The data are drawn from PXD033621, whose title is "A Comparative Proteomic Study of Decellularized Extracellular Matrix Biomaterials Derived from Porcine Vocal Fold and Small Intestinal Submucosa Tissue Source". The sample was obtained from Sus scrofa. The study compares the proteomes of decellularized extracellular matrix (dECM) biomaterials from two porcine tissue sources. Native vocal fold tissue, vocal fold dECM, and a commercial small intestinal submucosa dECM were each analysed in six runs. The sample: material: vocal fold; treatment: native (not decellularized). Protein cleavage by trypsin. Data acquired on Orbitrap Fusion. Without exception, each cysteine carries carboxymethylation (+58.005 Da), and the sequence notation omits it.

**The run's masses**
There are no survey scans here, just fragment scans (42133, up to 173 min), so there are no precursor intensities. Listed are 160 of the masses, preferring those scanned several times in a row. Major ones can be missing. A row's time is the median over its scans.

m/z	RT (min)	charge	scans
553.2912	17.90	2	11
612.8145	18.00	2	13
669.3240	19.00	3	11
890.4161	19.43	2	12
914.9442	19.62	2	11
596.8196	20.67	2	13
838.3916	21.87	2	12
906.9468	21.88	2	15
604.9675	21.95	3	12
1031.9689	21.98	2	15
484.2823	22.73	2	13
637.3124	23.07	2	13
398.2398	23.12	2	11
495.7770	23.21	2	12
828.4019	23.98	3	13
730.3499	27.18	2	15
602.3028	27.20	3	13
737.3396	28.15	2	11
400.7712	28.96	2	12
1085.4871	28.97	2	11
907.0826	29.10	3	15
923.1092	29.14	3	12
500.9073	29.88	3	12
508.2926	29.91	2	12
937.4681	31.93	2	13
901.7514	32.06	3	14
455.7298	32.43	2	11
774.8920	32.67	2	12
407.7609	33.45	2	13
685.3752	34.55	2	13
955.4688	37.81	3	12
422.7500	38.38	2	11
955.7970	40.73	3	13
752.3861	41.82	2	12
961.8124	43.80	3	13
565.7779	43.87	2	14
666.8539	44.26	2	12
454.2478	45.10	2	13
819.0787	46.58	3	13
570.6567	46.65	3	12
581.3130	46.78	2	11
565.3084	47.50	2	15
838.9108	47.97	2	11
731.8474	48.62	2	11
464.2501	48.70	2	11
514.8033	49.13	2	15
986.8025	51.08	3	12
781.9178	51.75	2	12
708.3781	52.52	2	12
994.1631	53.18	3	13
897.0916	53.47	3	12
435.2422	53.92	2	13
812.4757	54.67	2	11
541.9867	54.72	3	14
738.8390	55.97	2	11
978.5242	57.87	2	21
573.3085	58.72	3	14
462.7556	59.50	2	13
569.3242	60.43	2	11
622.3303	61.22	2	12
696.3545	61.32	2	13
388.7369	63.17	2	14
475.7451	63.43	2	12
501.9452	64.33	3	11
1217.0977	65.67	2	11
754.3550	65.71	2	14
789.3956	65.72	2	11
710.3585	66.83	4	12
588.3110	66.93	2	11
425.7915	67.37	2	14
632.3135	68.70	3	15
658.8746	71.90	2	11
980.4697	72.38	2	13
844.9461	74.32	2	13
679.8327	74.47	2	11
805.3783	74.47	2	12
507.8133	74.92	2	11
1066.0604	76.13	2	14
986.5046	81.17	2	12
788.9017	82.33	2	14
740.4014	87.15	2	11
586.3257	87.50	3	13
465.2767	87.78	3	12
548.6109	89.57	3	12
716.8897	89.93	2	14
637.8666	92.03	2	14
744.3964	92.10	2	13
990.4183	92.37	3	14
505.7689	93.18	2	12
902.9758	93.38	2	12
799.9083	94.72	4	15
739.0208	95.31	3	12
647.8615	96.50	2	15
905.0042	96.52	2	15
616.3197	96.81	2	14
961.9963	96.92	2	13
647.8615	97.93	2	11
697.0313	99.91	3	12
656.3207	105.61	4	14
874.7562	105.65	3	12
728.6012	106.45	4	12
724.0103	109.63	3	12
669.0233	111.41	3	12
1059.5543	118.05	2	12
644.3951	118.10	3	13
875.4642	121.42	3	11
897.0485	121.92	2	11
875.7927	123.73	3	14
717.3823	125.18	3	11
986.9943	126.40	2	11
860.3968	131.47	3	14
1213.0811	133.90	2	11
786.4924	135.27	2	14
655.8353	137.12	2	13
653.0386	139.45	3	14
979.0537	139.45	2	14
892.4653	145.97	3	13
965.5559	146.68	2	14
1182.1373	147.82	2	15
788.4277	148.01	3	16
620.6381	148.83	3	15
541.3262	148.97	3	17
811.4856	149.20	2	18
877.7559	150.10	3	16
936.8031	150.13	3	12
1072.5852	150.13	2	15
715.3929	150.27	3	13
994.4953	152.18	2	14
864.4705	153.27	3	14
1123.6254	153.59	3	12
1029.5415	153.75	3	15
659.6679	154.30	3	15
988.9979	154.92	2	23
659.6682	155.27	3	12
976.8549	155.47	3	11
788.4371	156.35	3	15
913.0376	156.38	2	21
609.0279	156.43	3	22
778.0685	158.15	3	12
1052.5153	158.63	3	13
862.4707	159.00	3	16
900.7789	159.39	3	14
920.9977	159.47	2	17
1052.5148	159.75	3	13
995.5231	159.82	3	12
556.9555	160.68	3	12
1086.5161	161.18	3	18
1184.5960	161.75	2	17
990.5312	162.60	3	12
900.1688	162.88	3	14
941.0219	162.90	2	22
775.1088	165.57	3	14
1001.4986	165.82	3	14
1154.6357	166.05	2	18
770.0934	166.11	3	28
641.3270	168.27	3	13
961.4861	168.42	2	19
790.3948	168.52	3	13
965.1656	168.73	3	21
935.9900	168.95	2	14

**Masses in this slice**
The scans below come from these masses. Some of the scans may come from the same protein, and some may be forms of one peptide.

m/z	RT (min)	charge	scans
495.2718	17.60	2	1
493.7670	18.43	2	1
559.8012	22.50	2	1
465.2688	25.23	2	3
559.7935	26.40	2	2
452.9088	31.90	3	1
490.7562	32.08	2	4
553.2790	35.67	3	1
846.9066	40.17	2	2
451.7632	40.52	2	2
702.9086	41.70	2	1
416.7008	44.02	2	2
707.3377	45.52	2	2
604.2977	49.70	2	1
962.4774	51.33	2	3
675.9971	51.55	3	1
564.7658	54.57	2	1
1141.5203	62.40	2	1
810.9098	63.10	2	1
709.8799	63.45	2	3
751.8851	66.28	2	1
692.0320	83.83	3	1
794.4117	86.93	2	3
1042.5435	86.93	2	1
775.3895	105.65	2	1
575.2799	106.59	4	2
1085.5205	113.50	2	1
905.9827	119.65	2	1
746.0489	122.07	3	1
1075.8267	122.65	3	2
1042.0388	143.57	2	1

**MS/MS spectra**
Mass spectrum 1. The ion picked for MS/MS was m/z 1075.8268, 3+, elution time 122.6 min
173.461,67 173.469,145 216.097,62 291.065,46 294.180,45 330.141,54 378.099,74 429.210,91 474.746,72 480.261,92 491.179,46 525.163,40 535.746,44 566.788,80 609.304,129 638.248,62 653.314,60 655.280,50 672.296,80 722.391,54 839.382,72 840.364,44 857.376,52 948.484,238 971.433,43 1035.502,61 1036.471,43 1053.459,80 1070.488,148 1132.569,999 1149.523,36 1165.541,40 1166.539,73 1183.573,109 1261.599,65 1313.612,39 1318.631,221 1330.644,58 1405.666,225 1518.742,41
Fragment assignments:
1132.569	y9
948.484	y7
1405.666	y12
1318.631	y11
1070.488	b10
609.304	y4
1183.573	b11
480.261	y3
429.210	b4
1053.459	b10-NH3
566.788	y9^2+
672.296	b6
378.099	internal-SCE
1166.539	b11-NH3
474.746	y7^2+
216.097	b2
653.314	internal-PSPEIE
1330.644	b12
330.141	b3
722.391	y5
857.376	b8
491.179	internal-SCEI
291.065	internal-CE
294.180	y2
1518.742	y13
525.163	internal-FSCE
1313.612	b12-NH3
Best match: SQNVNEGQNVLFSCEISGEPSPEIEWFK (confidence 99%)
From: Titin (A0A480SN35)

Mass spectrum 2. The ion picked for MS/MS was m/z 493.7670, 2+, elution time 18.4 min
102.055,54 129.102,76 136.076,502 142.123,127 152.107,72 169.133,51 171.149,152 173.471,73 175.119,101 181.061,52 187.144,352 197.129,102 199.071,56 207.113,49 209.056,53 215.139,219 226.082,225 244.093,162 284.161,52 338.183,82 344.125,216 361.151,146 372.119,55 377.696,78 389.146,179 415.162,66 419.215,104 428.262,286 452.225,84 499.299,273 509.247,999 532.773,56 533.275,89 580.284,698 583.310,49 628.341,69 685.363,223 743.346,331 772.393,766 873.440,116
Fragment assignments:
772.393	y8
187.144	a2
428.262	y4
499.299	y5
685.363	y7
215.139	b2
873.440	y9
197.129	b2-H2O
175.119	y1
377.696	y8-H2O^2+
628.341	y6
102.055	Imm-E
284.161	b3-H2O
Best match: LTSGEAPGVR (confidence 99%)
From: Titin (A0A480SN35)

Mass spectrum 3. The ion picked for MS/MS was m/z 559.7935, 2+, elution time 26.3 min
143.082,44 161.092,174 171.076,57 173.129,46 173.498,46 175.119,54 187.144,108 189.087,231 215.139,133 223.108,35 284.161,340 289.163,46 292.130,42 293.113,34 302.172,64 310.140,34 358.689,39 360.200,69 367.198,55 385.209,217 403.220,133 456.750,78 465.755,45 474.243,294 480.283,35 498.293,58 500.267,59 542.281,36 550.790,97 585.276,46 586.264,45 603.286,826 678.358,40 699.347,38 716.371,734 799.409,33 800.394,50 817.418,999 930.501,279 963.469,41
Fragment assignments:
817.418	y7
603.286	y5
716.371	y6
284.161	b3-H2O
474.243	y4
930.501	y8
189.087	b2
385.209	b4-H2O
161.092	a2
403.220	b4
215.139	internal-LT
187.144	internal-LT-CO
550.790	precursor-H2O^2+
456.750	y8-H2O^2+
360.200	y3
302.172	b3
500.267	y9-H2O^2+
498.293	b5-H2O
171.076	b2-H2O
175.119	y1
800.394	y7-NH3
585.276	y5-H2O
289.163	y2
465.755	y8^2+
586.264	y5-NH3
358.689	y6^2+
699.347	y6-NH3
799.409	y7-H2O
Best match: TSLTIENANR (confidence 99%)
From: Titin (A0A480SN35)

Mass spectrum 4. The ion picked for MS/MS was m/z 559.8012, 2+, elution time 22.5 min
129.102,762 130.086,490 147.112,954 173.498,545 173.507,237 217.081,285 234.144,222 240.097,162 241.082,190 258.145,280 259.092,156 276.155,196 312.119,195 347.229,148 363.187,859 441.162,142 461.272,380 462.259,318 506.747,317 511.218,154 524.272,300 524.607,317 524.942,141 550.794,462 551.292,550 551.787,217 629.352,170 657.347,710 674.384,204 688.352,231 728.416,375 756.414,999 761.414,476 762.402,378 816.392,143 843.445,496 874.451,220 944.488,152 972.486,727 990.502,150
Fragment assignments:
756.414	b6
147.112	y1
363.187	y3
129.102	y1-H2O
972.486	b8
657.347	b5
551.292	precursor-NH3^2+
843.445	b7
130.086	y1-NH3
550.794	precursor-H2O^2+
728.416	a6
462.259	y4
217.081	internal-SE
258.145	y2-H2O
276.155	y2
629.352	a5
944.488	y8-H2O
Best match: RSWQVVSEK (confidence 99%)
From: Titin (A0A480SN35)
Likely co-fragmented peptide: QAEEAEEQSNVNLSK, charge 3, m/z 559.26; its peaks: y2 234.144, y3 347.229, y4 461.272, y6 674.384, y7 761.414

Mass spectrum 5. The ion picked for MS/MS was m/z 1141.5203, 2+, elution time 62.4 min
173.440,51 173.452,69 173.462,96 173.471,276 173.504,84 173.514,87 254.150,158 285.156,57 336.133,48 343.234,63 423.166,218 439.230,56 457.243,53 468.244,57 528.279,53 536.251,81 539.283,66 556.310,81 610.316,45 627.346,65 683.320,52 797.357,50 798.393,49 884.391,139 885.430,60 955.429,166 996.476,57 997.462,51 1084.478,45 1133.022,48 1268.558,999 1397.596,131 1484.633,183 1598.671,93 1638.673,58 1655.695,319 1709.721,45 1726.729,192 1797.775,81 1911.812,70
Fragment assignments:
1268.558	y11
1655.695	y15
423.166	y3
1726.729	y16
1484.633	y13
955.429	y8
254.150	b3-H2O
884.391	y7
1397.596	y12
1598.671	y14
556.310	b6
536.251	y4
1797.775	y17
1911.812	y18
539.283	b6-NH3
627.346	b7
1638.673	y15-NH3
468.244	b5-NH3
996.476	b11-H2O
285.156	internal-AVN
683.320	y5
997.462	b11-NH3
797.357	y6
336.133	y2
610.316	b7-NH3
1709.721	y16-NH3
1084.478	y9
Best match: VTAVNAAGNSEPSEASNFISCR (confidence 99%)
From: Titin (A0A480SN35)

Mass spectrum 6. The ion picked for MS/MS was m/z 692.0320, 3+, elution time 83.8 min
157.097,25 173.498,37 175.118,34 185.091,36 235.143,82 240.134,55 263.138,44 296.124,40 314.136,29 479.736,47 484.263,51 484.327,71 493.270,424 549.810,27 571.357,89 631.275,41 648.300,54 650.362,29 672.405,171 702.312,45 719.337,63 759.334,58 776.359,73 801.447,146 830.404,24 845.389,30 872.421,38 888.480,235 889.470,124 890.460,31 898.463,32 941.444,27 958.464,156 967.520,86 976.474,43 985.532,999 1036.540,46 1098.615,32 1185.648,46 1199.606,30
Fragment assignments:
985.532	y9
493.270	y9^2+
888.480	y8
672.405	y6
958.464	b10-H2O
801.447	y7
571.357	y5
967.520	y9-H2O
235.143	a2
776.359	b8
484.327	y4
719.337	b7
759.334	b8-NH3
648.300	b6
484.263	y9-H2O^2+
1185.648	y11
702.312	b7-NH3
263.138	b2
976.474	b10
631.275	b6-NH3
296.124	internal-PSE-H2O
872.421	b9-NH3
185.091	internal-PS
175.118	y1
1098.615	y10
314.136	internal-PSE
549.810	y10^2+
157.097	internal-PS-CO
Best match: VYAENAAGLSLPSETSPLVR (confidence 99%)
From: Titin (A0A480SN35)

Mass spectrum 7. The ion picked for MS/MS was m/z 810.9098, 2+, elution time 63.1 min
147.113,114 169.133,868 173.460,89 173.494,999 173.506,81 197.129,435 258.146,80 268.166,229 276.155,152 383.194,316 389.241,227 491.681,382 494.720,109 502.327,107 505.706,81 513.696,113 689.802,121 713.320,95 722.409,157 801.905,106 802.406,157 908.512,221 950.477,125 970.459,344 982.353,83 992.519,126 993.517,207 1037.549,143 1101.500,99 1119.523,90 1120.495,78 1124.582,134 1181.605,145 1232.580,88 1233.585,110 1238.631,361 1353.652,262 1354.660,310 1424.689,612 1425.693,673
Fragment assignments:
169.133	a2
1425.693	y14 iso1
1424.689	y14
197.129	b2
1238.631	y12
383.194	b4
1354.660	y13 iso1
1353.652	y13
268.166	b3
389.241	y3
908.512	y8
722.409	y6
802.406	precursor-NH3^2+
276.155	y2
1181.605	y11
1037.549	y9
1124.582	y10
147.113	y1
1233.585	b13 iso1
502.327	y4
801.905	precursor-H2O^2+
1232.580	b13
258.146	y2-H2O
Best match: PVADGGSEVSGYILEK (confidence 99%)
From: Titin (A0A480SN35)

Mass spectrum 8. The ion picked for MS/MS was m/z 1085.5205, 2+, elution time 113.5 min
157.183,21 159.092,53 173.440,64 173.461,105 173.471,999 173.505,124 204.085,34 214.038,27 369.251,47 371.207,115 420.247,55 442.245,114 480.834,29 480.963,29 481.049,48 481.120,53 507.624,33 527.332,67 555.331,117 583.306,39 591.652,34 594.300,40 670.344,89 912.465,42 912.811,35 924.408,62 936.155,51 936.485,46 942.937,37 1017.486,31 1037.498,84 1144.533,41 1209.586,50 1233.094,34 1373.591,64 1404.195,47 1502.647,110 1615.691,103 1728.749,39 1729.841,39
Fragment assignments:
555.331	b5
371.207	b3
442.245	b4
1502.647	y13
1615.691	y14
670.344	y6
527.332	a5
1373.591	y12
420.247	y4
159.092	Imm-W
912.465	b8
1144.533	y10
583.306	y5
Best match: LAWALIEDNCEALSYTATK (confidence 99%)
From: Titin (A0A480SN35)

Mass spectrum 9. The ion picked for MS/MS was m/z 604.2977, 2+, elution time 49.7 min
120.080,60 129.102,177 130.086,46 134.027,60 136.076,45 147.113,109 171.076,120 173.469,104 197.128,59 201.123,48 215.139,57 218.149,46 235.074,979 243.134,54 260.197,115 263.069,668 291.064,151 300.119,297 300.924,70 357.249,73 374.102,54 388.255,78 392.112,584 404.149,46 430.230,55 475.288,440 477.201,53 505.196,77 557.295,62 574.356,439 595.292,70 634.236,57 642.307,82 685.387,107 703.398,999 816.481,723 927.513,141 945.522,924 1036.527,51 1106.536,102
Fragment assignments:
703.398	y6
235.074	a2
945.522	y8
816.481	y7
263.069	b2
392.112	b3
475.288	y4
574.356	y5
129.102	y1-H2O
291.064	internal-CE
927.513	y8-H2O
260.197	y2
147.113	y1
685.387	y6-H2O
1106.536	y9
388.255	y3
505.196	b4
595.292	precursor-H2O^2+
634.236	b5
215.139	internal-EI-CO
374.102	b3-H2O
243.134	internal-EI
477.201	a4
130.086	y1-NH3
404.149	internal-CEI
Best match: TCEIEVSQLK (confidence 99%)
From: Titin (A0A480SN35)

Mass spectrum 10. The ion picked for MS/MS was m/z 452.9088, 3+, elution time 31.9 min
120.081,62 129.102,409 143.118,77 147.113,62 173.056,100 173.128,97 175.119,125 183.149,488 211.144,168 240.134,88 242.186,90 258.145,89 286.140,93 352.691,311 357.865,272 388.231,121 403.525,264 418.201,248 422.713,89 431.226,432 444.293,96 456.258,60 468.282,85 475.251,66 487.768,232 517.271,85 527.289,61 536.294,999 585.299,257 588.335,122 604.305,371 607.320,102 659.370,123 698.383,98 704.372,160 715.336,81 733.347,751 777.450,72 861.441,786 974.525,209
Fragment assignments:
536.294	y9^2+
861.441	y7
733.347	y6
183.149	internal-LP-CO
431.226	y7^2+
604.305	y5
357.865	y9^3+
487.768	y8^2+
974.525	y8
211.144	internal-LP
175.119	y1
388.231	y3
173.056	b2
286.140	b3
242.186	internal-LK
258.145	a3
422.713	y7-NH3^2+
468.282	internal-PLKE
517.271	y4
715.336	y6-H2O
527.289	y9-H2O^2+
Best match: DGLPLKESENVR (confidence 99%)
From: Titin (A0A480SN35)

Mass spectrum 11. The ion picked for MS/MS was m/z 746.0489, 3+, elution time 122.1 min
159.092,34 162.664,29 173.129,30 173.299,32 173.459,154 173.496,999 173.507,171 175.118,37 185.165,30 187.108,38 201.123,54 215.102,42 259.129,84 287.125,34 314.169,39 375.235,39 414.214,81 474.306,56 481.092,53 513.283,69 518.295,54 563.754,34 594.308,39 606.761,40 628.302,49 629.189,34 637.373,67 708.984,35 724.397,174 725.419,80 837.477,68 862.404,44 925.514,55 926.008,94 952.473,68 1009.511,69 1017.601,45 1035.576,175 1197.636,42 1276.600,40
Fragment assignments:
1035.576	y9
724.397	y6
414.214	b3
513.283	b4
837.477	y7
637.373	y5
474.306	y4
518.295	y9^2+
375.235	y3
175.118	y1
159.092	Imm-W
Best match: LNWVIVEGECPTLSYVVTR (confidence 99%)
From: Titin (A0A480SN35)

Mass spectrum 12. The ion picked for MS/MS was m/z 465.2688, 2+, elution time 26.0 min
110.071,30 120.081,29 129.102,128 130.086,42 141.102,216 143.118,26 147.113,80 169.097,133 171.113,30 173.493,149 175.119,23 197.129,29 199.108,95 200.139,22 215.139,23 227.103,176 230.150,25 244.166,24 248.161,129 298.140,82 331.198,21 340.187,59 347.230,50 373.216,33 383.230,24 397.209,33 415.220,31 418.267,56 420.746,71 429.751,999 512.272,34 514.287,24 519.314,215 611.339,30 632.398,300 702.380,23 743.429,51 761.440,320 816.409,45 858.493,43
Fragment assignments:
429.751	y8^2+
761.440	y7
632.398	y6
141.102	a2
519.314	y5
227.103	internal-PE
169.097	b2
248.161	y2
129.102	y1-H2O
199.108	internal-PE-CO
298.140	b3
147.113	y1
420.746	y8-H2O^2+
340.187	internal-PEI
418.267	y4
743.429	y7-H2O
347.230	y3
858.493	y8
130.086	y1-NH3
512.272	b5
415.220	internal-EITA
171.113	internal-AV
611.339	internal-PEITAV
197.129	internal-IT-H2O
143.118	internal-AV-CO
230.150	y2-H2O
215.139	internal-IT
Best match: APEITAVTK (confidence 99%)
From: Titin (A0A480SN35)

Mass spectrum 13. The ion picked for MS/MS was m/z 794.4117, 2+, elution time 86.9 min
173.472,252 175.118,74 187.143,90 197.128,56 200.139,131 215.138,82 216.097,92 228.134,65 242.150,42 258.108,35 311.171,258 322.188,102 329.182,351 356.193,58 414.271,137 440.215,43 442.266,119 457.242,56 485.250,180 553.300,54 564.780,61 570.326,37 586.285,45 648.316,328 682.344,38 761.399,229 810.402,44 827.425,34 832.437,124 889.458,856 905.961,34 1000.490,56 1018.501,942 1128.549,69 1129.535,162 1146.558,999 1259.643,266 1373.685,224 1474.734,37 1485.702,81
Fragment assignments:
1146.558	y9
1018.501	y8
889.458	y7
329.182	b3
648.316	y4
1259.643	y10
311.171	b3-H2O
761.399	y5
1373.685	y11
485.250	y3
1129.535	y9-NH3
414.271	a4
200.139	internal-NL-CO
832.437	y6
442.266	b4
322.188	y2
216.097	internal-TN
187.143	a2
215.138	b2
175.118	y1
1128.549	y9-H2O
228.134	internal-NL
564.780	y9-H2O^2+
356.193	internal-NLQ
197.128	b2-H2O
457.242	internal-TNLQ
1000.490	y8-H2O
553.300	b5-NH3
810.402	b8-NH3
440.215	internal-IYY
242.150	internal-LQ
682.344	b6-NH3
1474.734	y12
570.326	b5
258.108	internal-QE
827.425	b8
Best match: ITNLQEGAIYYFR (confidence 99%)
From: Titin (A0A480SN35)

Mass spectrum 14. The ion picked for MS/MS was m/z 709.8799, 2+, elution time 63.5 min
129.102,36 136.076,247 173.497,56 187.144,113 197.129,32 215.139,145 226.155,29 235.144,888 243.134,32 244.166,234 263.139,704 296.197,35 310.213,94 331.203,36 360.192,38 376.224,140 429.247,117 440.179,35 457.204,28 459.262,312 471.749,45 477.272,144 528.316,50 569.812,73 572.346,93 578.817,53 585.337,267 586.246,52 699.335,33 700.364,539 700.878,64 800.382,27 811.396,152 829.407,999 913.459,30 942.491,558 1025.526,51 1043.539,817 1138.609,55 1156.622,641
Fragment assignments:
829.407	y8
235.144	a2
1043.539	y10
263.139	b2
1156.622	y11
942.491	y9
700.364	y7
459.262	b4-H2O
585.337	y6
136.076	Imm-Y
244.166	y2
811.396	y8-H2O
215.139	internal-LT
477.272	b4
376.224	b3
429.247	y4
187.144	internal-LT-CO
572.346	b5-H2O
569.812	y11-H2O^2+
700.878	precursor-H2O^2+
1138.609	y11-H2O
578.817	y11^2+
1025.526	y10-H2O
528.316	y5
471.749	y9^2+
129.102	y1-H2O
243.134	internal-IE
197.129	internal-LT-H2O
226.155	y2-H2O
Best match: YVLTIEN(+0.98)GVGQPK (confidence 99%)
From: Titin (A0A480SN35)

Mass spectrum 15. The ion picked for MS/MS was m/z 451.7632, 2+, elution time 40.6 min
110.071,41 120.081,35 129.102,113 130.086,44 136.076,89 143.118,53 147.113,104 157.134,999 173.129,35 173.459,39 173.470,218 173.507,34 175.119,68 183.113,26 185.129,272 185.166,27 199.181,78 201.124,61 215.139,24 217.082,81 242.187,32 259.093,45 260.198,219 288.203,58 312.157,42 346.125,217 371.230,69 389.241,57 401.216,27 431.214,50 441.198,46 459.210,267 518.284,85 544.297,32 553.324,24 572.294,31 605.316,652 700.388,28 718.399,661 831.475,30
Fragment assignments:
157.134	a2
718.399	y6
605.316	y5
185.129	b2
459.210	internal-ISEE
260.198	y2
346.125	internal-SEE
129.102	y1-H2O
147.113	y1
518.284	y4
217.082	internal-SE
371.230	y3-H2O
201.124	internal-IS
389.241	y3
259.093	internal-EE
130.086	y1-NH3
173.129	internal-IS-CO
242.187	y2-H2O
700.388	y6-H2O
183.113	internal-IS-H2O
Best match: ALISEEIK (confidence 99%)
From: Titin (A0A480SN35)

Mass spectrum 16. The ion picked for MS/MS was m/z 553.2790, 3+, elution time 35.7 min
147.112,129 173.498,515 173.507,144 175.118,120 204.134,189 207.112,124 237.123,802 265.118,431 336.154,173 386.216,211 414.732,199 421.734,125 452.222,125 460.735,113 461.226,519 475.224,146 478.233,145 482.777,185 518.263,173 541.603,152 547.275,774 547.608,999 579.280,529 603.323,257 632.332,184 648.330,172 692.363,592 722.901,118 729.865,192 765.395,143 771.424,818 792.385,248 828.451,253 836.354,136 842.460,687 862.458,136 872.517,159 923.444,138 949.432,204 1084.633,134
Fragment assignments:
547.608	precursor-NH3^3+
547.275	precursor-H2O^3+
692.363	y6
579.280	y5
949.432	b9-NH3
729.865	y13^2+
204.134	y2
475.224	b9-NH3^2+
478.233	y4
836.354	b8-NH3
147.112	y1
Best match: QASHKDEGILTCIGK (confidence 99%)
From: Titin (A0A480SN35)

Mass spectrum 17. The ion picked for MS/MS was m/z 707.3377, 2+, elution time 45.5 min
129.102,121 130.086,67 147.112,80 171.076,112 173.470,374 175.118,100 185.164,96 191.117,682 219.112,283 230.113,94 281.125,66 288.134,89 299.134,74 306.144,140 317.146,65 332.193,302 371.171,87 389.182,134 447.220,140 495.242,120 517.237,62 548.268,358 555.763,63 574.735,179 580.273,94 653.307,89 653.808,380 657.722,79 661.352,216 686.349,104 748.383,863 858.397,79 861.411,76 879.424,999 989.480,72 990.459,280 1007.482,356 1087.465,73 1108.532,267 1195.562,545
Fragment assignments:
879.424	y8
748.383	y7
191.117	a2
1195.562	y11
548.268	y5
1007.482	y9
332.193	y3
219.112	b2
990.459	y9-NH3
1108.532	y10
661.352	y6
306.144	b3
447.220	y4
389.182	b4-H2O
129.102	y1-H2O
495.242	y9-H2O^2+
230.113	internal-TQ
288.134	b3-H2O
147.112	y1
861.411	y8-H2O
299.134	internal-STQ-H2O
989.480	y9-H2O
130.086	y1-NH3
317.146	internal-STQ
517.237	b5-H2O
Best match: AFSTQMSITDGQK (confidence 99%)
From: Titin (A0A480SN35)

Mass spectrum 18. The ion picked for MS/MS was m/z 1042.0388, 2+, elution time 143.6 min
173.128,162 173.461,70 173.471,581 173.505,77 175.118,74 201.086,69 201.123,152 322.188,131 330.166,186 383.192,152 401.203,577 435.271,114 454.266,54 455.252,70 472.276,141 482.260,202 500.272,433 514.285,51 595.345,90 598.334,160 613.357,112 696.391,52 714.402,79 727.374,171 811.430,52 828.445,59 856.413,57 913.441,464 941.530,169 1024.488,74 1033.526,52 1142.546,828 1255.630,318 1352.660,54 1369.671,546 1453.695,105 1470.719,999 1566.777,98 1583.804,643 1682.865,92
Fragment assignments:
1470.719	y12
1142.546	y9
1583.804	y13
401.203	b4
1369.671	y11
913.441	y7
500.272	b5
1255.630	y10
482.260	b5-H2O
330.166	b3
727.374	y5
941.530	b9
173.128	a2
598.334	y4
201.123	b2
383.192	b4-H2O
472.276	a5
322.188	y2
435.271	y3
613.357	b6
1453.695	y12-NH3
1566.777	y13-NH3
1682.865	y14
595.345	b6-H2O
714.402	b7
175.118	y1
201.086	internal-EA
828.445	b8
856.413	y6
696.391	b7-H2O
1033.526	precursor-NH3^2+
Best match: SLEAVITNLTQGEEYLFR (confidence 99%)
From: Titin (A0A480SN35)

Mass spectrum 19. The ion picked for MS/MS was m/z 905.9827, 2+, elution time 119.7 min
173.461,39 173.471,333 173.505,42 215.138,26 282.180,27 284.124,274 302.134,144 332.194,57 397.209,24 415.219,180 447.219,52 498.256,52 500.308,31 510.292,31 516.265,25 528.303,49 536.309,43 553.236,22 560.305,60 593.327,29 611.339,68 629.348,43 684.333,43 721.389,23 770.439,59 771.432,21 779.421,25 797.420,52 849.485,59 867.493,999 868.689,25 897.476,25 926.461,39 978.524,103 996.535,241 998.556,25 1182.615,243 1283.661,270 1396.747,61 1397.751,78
Fragment assignments:
867.493	y9
284.124	b3-H2O
1283.661	y12
1182.615	y11
996.535	y10
415.219	b4
302.134	b3
978.524	y10-H2O
1397.751	y13 iso1
611.339	b6-H2O
1396.747	y13
560.305	y6
770.439	y8
849.485	y9-H2O
332.194	y4
447.219	y5
797.420	b7-H2O
528.303	b5
536.309	internal-PPIID
629.348	b6
926.461	b8-H2O
500.308	a5
510.292	b5-H2O
593.327	internal-PPIIDG
215.138	internal-LT
897.476	precursor-NH3^2+
397.209	b4-H2O
Best match: DSVLLTWEPPIIDGGAK (confidence 99%)
From: Titin (A0A480SN35)

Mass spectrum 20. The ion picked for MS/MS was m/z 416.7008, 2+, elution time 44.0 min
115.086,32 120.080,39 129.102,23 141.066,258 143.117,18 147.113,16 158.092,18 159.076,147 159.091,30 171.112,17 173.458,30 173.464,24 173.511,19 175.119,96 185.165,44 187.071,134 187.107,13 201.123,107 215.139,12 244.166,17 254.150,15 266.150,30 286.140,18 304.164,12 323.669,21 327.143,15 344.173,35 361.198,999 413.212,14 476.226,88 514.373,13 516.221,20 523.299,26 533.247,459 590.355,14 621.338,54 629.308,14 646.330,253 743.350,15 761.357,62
Fragment assignments:
361.198	y2
533.247	y4
646.330	y5
159.076	a2
187.071	b2
175.119	y1
476.226	y3
761.357	y6
344.173	y2-NH3
159.091	Imm-W
323.669	y5^2+
516.221	y4-NH3
158.092	y1-NH3
286.140	internal-DLG
143.117	internal-LG-CO
171.112	internal-LG
743.350	y6-H2O
629.308	y5-NH3
Best match: ADLGDWR (confidence 99%)
From: Titin (A0A480SN35)

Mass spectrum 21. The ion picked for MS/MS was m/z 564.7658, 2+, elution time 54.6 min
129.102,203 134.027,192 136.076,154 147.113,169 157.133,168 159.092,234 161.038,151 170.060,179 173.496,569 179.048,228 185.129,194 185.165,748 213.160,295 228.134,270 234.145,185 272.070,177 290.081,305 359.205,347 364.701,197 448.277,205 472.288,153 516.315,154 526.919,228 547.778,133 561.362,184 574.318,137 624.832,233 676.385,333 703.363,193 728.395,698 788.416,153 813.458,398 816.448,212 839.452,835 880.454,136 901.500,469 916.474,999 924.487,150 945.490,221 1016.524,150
Fragment assignments:
839.452	y7
676.385	y6
290.081	b2
448.277	y4
129.102	y1-H2O
134.027	a1
234.145	y2
561.362	y5
272.070	b2-H2O
147.113	y1
136.076	Imm-Y
Best match: CQYDLTLSK (confidence 99%)
From: Titin (A0A480SN35)
Likely co-fragmented peptide: LAELEDALQK, charge 2, m/z 565.31; its peaks: b2 185.129, y5 574.318, y6 703.363, y7 816.448, y8 945.490, y9 1016.524

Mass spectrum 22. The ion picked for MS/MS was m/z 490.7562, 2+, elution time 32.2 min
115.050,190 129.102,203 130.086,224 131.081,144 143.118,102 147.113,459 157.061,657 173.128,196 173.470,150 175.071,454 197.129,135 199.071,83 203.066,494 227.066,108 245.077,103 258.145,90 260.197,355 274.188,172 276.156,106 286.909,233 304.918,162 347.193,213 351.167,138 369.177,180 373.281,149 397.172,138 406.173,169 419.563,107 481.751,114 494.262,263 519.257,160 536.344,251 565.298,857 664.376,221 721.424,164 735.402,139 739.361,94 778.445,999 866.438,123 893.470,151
Fragment assignments:
778.445	y7
203.066	b2
147.113	y1
175.071	a2
260.197	y2
536.344	y4
130.086	y1-NH3
129.102	y1-H2O
115.050	internal-GG
406.173	internal-GGQY
721.424	y6
893.470	y8
373.281	y3
481.751	precursor-H2O^2+
Best match: SDGGQYILK (confidence 99%)
From: Titin (A0A480SN35)

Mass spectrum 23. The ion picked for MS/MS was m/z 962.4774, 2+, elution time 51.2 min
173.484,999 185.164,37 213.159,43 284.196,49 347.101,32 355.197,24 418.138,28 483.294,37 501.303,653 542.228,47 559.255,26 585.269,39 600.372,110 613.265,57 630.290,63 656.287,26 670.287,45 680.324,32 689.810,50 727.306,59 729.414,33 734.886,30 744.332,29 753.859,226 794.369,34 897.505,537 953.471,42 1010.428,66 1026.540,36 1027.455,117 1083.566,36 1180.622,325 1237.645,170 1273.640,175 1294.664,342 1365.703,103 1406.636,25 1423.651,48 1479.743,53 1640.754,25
Fragment assignments:
501.303	y5
897.505	y9
1294.664	y14
1180.622	y12
1237.645	y13
1027.455	b11
600.372	y6
1365.703	y15
1010.428	b11-NH3
630.290	b6
727.306	b8-NH3
613.265	b6-NH3
1479.743	y16
284.196	b3
1423.651	b15
542.228	b5-NH3
670.287	b7-NH3
213.159	b2
953.471	precursor-H2O^2+
483.294	y5-H2O
185.164	a2
1026.540	y10
1083.566	y11
729.414	y7
347.101	internal-ACN
744.332	b8
418.138	internal-ACNA
559.255	b5
1640.754	y17
1406.636	b15-NH3
355.197	internal-VPGT
Best match: VLACNAGGPGEPAEVPGTVK (confidence 99%)
From: Titin (A0A480SN35)

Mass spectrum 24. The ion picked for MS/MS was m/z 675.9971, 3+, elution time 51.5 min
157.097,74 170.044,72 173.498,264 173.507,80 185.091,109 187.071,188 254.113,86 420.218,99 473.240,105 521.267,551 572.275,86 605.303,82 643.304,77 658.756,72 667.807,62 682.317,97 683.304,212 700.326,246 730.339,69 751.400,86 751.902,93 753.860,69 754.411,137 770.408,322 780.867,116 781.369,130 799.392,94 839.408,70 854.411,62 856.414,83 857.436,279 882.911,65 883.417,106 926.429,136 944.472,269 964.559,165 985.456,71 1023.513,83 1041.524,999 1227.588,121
Fragment assignments:
1041.524	y9
521.267	y9^2+
770.408	y6
857.436	y7
944.472	y8
700.326	b8
683.304	b8-NH3
187.071	internal-GE
1227.588	y11
185.091	internal-PS
473.240	y3
420.218	y7-H2O^2+
682.317	b8-H2O
799.392	b9
1023.513	y9-H2O
856.414	b10
643.304	b7
157.097	internal-GV
985.456	b11
Best match: VSAENAAGVGEPSSPTVYYK (confidence 99%)
From: Titin (A0A480SN35)

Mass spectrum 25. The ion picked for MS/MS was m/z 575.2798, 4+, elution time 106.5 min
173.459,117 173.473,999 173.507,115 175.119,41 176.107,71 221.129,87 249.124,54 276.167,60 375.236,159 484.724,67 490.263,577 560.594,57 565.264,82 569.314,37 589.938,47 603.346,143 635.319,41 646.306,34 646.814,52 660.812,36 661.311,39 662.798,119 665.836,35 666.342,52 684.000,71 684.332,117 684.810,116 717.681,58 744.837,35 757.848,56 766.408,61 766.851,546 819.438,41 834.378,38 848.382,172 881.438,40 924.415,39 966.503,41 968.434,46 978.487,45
Fragment assignments:
490.263	y4
375.236	y3
603.346	y5
221.129	a2
565.264	internal-PPGTPD
766.408	y6
276.167	y2
249.124	b2
666.342	y12^2+ iso1
968.434	b9
978.487	y8
175.119	y1
881.438	y7
665.836	y12^2+
Best match: FTLAVSPVDPPGTPDYIDVTR and a calcium ion in place of two protons (+37.947 Da), position not fixed by the fragments (confidence 90%)
From: Titin (A0A480SN35)

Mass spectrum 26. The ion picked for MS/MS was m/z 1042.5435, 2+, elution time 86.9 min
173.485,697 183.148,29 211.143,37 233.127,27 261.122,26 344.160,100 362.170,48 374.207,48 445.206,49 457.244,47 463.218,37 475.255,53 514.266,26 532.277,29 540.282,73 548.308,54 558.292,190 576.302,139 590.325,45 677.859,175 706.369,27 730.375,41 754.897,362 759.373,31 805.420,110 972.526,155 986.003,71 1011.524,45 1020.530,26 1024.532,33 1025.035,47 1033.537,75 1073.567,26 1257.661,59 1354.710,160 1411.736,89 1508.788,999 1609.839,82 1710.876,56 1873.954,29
Fragment assignments:
1508.788	y14
754.897	y14^2+
558.292	b5-H2O
677.859	y12^2+
1354.710	y12
972.526	y8
576.302	b5
805.420	y15^2+
344.160	internal-PYT-H2O
1411.736	y13
1609.839	y15
1033.537	precursor-H2O^2+
986.003	y18^2+
1257.661	y11
1710.876	y16
548.308	a5
475.255	b4
374.207	b3
362.170	internal-PYT
457.244	b4-H2O
590.325	y5
1011.524	b10
730.375	b7
463.218	internal-PYTT
211.143	b2
1873.954	y17
183.148	a2
706.369	y13^2+
233.127	internal-PY-CO
1073.567	y9
261.122	internal-PY
Best match: LPYTTPGPPSTPWVTNVTR (confidence 99%)
From: Titin (A0A480SN35)

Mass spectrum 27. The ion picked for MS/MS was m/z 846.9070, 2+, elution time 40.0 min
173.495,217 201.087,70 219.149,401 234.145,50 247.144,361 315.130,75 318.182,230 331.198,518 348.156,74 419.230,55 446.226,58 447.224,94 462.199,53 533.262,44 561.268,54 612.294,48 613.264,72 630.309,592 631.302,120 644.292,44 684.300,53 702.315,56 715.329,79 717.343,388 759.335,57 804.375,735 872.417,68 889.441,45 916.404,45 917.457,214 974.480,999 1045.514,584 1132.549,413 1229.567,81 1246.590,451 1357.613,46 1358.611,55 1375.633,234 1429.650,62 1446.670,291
Fragment assignments:
974.480	y10
804.375	y8
630.309	y6
1045.514	y11
331.198	y3
1246.590	y13
1132.549	y12
219.149	a2
717.343	y7
247.144	b2
1446.670	y15
1375.633	y14
318.182	b3
917.457	y9
447.224	b4
715.329	y15-NH3^2+
315.130	internal-AEN
348.156	internal-FAE
201.087	internal-AE
872.417	b9-NH3
1429.650	y15-NH3
446.226	y4
759.335	b8-NH3
702.315	b7-NH3
1358.611	y14-NH3
419.230	a4
561.268	b5
462.199	internal-FAEN
234.145	y2
612.294	y6-H2O
1357.613	y14-H2O
889.441	b9
533.262	y5
Best match: VFAENSAGLSSPSDPSK (confidence 99%)
From: Titin (A0A480SN35)

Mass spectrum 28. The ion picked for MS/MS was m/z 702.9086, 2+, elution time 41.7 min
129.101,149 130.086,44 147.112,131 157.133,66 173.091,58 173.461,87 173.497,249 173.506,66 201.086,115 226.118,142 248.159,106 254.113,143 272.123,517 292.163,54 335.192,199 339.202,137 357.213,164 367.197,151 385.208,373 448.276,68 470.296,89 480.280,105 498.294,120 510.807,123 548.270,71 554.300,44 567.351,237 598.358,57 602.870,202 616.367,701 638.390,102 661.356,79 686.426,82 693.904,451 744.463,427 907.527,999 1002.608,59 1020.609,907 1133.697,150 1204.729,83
Fragment assignments:
907.527	y8
1020.609	y9
616.367	y6
272.123	b3
693.904	precursor-H2O^2+
744.463	y7
385.208	b4
567.351	y10^2+
602.870	y11^2+
335.192	y3
357.213	a4
367.197	b4-H2O
1133.697	y10
129.101	y1-H2O
254.113	b3-H2O
147.112	y1
510.807	y9^2+
498.294	b5
201.086	b2
248.159	y2
480.280	b5-H2O
638.390	y12^2+
470.296	a5
1204.729	y11
661.356	b6
448.276	y4
1002.608	y9-H2O
173.091	a2
598.358	y6-H2O
292.163	internal-YK
130.086	y1-NH3
Best match: EAAILYKPAISTK (confidence 99%)
From: Titin (A0A480SN35)

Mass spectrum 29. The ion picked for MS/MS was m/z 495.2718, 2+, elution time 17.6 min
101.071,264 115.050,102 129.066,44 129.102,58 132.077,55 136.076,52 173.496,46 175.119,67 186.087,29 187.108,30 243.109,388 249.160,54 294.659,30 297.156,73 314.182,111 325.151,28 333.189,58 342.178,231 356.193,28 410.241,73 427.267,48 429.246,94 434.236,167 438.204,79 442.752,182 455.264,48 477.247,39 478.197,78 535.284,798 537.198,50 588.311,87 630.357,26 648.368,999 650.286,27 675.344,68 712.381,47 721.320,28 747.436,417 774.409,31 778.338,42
Fragment assignments:
648.368	y6
535.284	y5
747.436	y7
243.109	b3
101.071	Imm-Q
342.178	b4
434.236	y4
314.182	a4
115.050	b2
429.246	y8-H2O^2+
175.119	y1
333.189	y3
455.264	b5
427.267	a5
186.087	internal-GQ
325.151	b4-NH3
630.357	y6-H2O
Best match: GGQVITTSAR (confidence 99%)
From: Titin (A0A480SN35)

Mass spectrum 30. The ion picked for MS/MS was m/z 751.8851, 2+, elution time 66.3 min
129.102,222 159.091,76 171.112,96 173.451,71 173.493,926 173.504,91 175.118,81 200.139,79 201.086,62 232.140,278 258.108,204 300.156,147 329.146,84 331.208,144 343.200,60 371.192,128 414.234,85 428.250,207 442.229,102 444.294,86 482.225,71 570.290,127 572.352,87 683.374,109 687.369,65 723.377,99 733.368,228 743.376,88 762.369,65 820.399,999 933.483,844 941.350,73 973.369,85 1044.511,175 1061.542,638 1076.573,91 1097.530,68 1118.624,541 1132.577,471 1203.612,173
Fragment assignments:
820.399	y7
933.483	y8
1061.542	y9
1132.577	y10
232.140	y2
733.368	y6
258.108	internal-GEA
1044.511	y9-NH3
1203.612	y11
300.156	b3
331.208	y3
371.192	b4
570.290	b6
683.374	b7
442.229	b5
171.112	b2
743.376	precursor-NH3^2+
572.352	y5
444.294	y4
414.234	a5
329.146	internal-GEAA
175.118	y1
201.086	internal-EA
343.200	a4
Best match: LGEAAQLSCQIVGR (confidence 99%)
From: Titin (A0A480SN35)

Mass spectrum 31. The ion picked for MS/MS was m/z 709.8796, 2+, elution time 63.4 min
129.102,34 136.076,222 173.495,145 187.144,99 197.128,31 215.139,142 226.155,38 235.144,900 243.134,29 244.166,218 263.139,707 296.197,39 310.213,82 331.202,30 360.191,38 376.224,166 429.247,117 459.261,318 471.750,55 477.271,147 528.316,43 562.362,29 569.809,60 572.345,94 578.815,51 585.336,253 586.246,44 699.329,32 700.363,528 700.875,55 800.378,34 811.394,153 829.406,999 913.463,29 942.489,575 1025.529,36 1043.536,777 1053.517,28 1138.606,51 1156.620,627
The same precursor as scan 14 and at about the same time. Shared peaks include that scan's y6, y7, y8, y9, y9^2+, y10, y11 and y11^2+.
Fragment assignments:
829.406	y8
235.144	a2
1043.536	y10
263.139	b2
1156.620	y11
942.489	y9
700.363	y7
459.261	b4-H2O
585.336	y6
136.076	Imm-Y
244.166	y2
376.224	b3
811.394	y8-H2O
477.271	b4
215.139	internal-LT
429.247	y4
187.144	internal-LT-CO
572.345	b5-H2O
569.809	y11-H2O^2+
700.875	precursor-H2O^2+
471.750	y9^2+
1138.606	y11-H2O
578.815	y11^2+
528.316	y5
226.155	y2-H2O
1025.529	y10-H2O
129.102	y1-H2O
197.128	internal-LT-H2O
243.134	internal-IE
Best match: YVLTIEN(+0.98)GVGQPK (confidence 99%)
From: Titin (A0A480SN35)

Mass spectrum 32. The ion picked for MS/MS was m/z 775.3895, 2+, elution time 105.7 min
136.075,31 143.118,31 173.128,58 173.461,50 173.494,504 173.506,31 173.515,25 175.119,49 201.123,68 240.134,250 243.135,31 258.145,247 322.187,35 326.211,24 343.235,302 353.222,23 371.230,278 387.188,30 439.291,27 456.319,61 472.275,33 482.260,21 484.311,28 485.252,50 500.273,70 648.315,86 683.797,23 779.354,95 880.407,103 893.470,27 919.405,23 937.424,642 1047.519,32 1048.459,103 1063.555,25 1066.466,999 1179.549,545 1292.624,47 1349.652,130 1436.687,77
Fragment assignments:
1066.466	y8
937.424	y7
1179.549	y9
343.235	a4
371.230	b4
240.134	b3-H2O
258.145	b3
1349.652	y11
880.407	y6
1048.459	y8-H2O
779.354	y5
648.315	y4
1436.687	y12
201.123	b2
456.319	a5
173.128	a2
485.252	y3
175.119	y1
1292.624	y10
322.187	y2
1047.519	b10-H2O
243.135	internal-IE
136.075	Imm-Y
484.311	b5
353.222	b4-H2O
919.405	y7-H2O
Best match: ISGLIEGTMYYFR (confidence 99%)
From: Titin (A0A480SN35)

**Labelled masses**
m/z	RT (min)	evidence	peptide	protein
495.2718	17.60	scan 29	GGQVITTSAR	Titin (A0A480SN35)
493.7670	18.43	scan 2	LTSGEAPGVR	Titin (A0A480SN35)
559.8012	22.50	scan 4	RSWQVVSEK	Titin (A0A480SN35)
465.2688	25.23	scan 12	APEITAVTK	Titin (A0A480SN35)
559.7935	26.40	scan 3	TSLTIENANR	Titin (A0A480SN35)
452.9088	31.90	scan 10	DGLPLKESENVR	Titin (A0A480SN35)
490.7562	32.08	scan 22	SDGGQYILK	Titin (A0A480SN35)
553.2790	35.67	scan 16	QASHKDEGILTCIGK	Titin (A0A480SN35)
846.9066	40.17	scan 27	VFAENSAGLSSPSDPSK	Titin (A0A480SN35)
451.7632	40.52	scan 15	ALISEEIK	Titin (A0A480SN35)
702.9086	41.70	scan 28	EAAILYKPAISTK	Titin (A0A480SN35)
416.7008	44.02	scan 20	ADLGDWR	Titin (A0A480SN35)
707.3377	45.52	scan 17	AFSTQMSITDGQK	Titin (A0A480SN35)
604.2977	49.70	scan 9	TCEIEVSQLK	Titin (A0A480SN35)
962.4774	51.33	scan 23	VLACNAGGPGEPAEVPGTVK	Titin (A0A480SN35)
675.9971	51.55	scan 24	VSAENAAGVGEPSSPTVYYK	Titin (A0A480SN35)
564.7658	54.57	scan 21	CQYDLTLSK	Titin (A0A480SN35)
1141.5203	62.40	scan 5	VTAVNAAGNSEPSEASNFISCR	Titin (A0A480SN35)
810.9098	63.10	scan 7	PVADGGSEVSGYILEK	Titin (A0A480SN35)
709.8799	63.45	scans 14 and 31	YVLTIEN(+0.98)GVGQPK	Titin (A0A480SN35)
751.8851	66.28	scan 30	LGEAAQLSCQIVGR	Titin (A0A480SN35)
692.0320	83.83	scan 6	VYAENAAGLSLPSETSPLVR	Titin (A0A480SN35)
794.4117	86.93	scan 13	ITNLQEGAIYYFR	Titin (A0A480SN35)
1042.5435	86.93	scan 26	LPYTTPGPPSTPWVTNVTR	Titin (A0A480SN35)
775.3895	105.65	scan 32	ISGLIEGTMYYFR	Titin (A0A480SN35)
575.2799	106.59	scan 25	FTLAVSPVDPPGTPDYIDVTR plus a calcium ion in place of two protons (+37.947 Da), site not determined	Titin (A0A480SN35)
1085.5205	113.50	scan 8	LAWALIEDNCEALSYTATK	Titin (A0A480SN35)
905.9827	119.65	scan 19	DSVLLTWEPPIIDGGAK	Titin (A0A480SN35)
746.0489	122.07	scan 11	LNWVIVEGECPTLSYVVTR	Titin (A0A480SN35)
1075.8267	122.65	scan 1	SQNVNEGQNVLFSCEISGEPSPEIEWFK	Titin (A0A480SN35)
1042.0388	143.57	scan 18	SLEAVITNLTQGEEYLFR	Titin (A0A480SN35)

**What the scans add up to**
- Scans 1, 2, 3, 4, 5, 6, 7, 8, 9, 10, 11, 12, 13, 14, 15, 16, 17, 18, 19, 20, 21, 22, 23, 24, 25, 26, 27, 28, 29, 30, 31 and 32: 31 peptides of Titin (A0A480SN35). These scans cover residues 17517-17525, 17960-17977, 18668-18687, 18905-18921, 19549-19557, 20832-20851, 21015-21024, 21113-21125, 21440-21458, 21864-21879, 22117-22129, 22292-22301, 22375-22386, 22606-22643, 22872-22890, 23070-23076, 23268-23276, 23960-23978, 24090-24111, 24373-24385, 24882-24901, 25302-25311, 25321-25334, 26712-26724, 27372-27381, 27766-27773, 27833-27845, 27888-27902, 27910-27918 and 27932-27959 of its 28113 residues.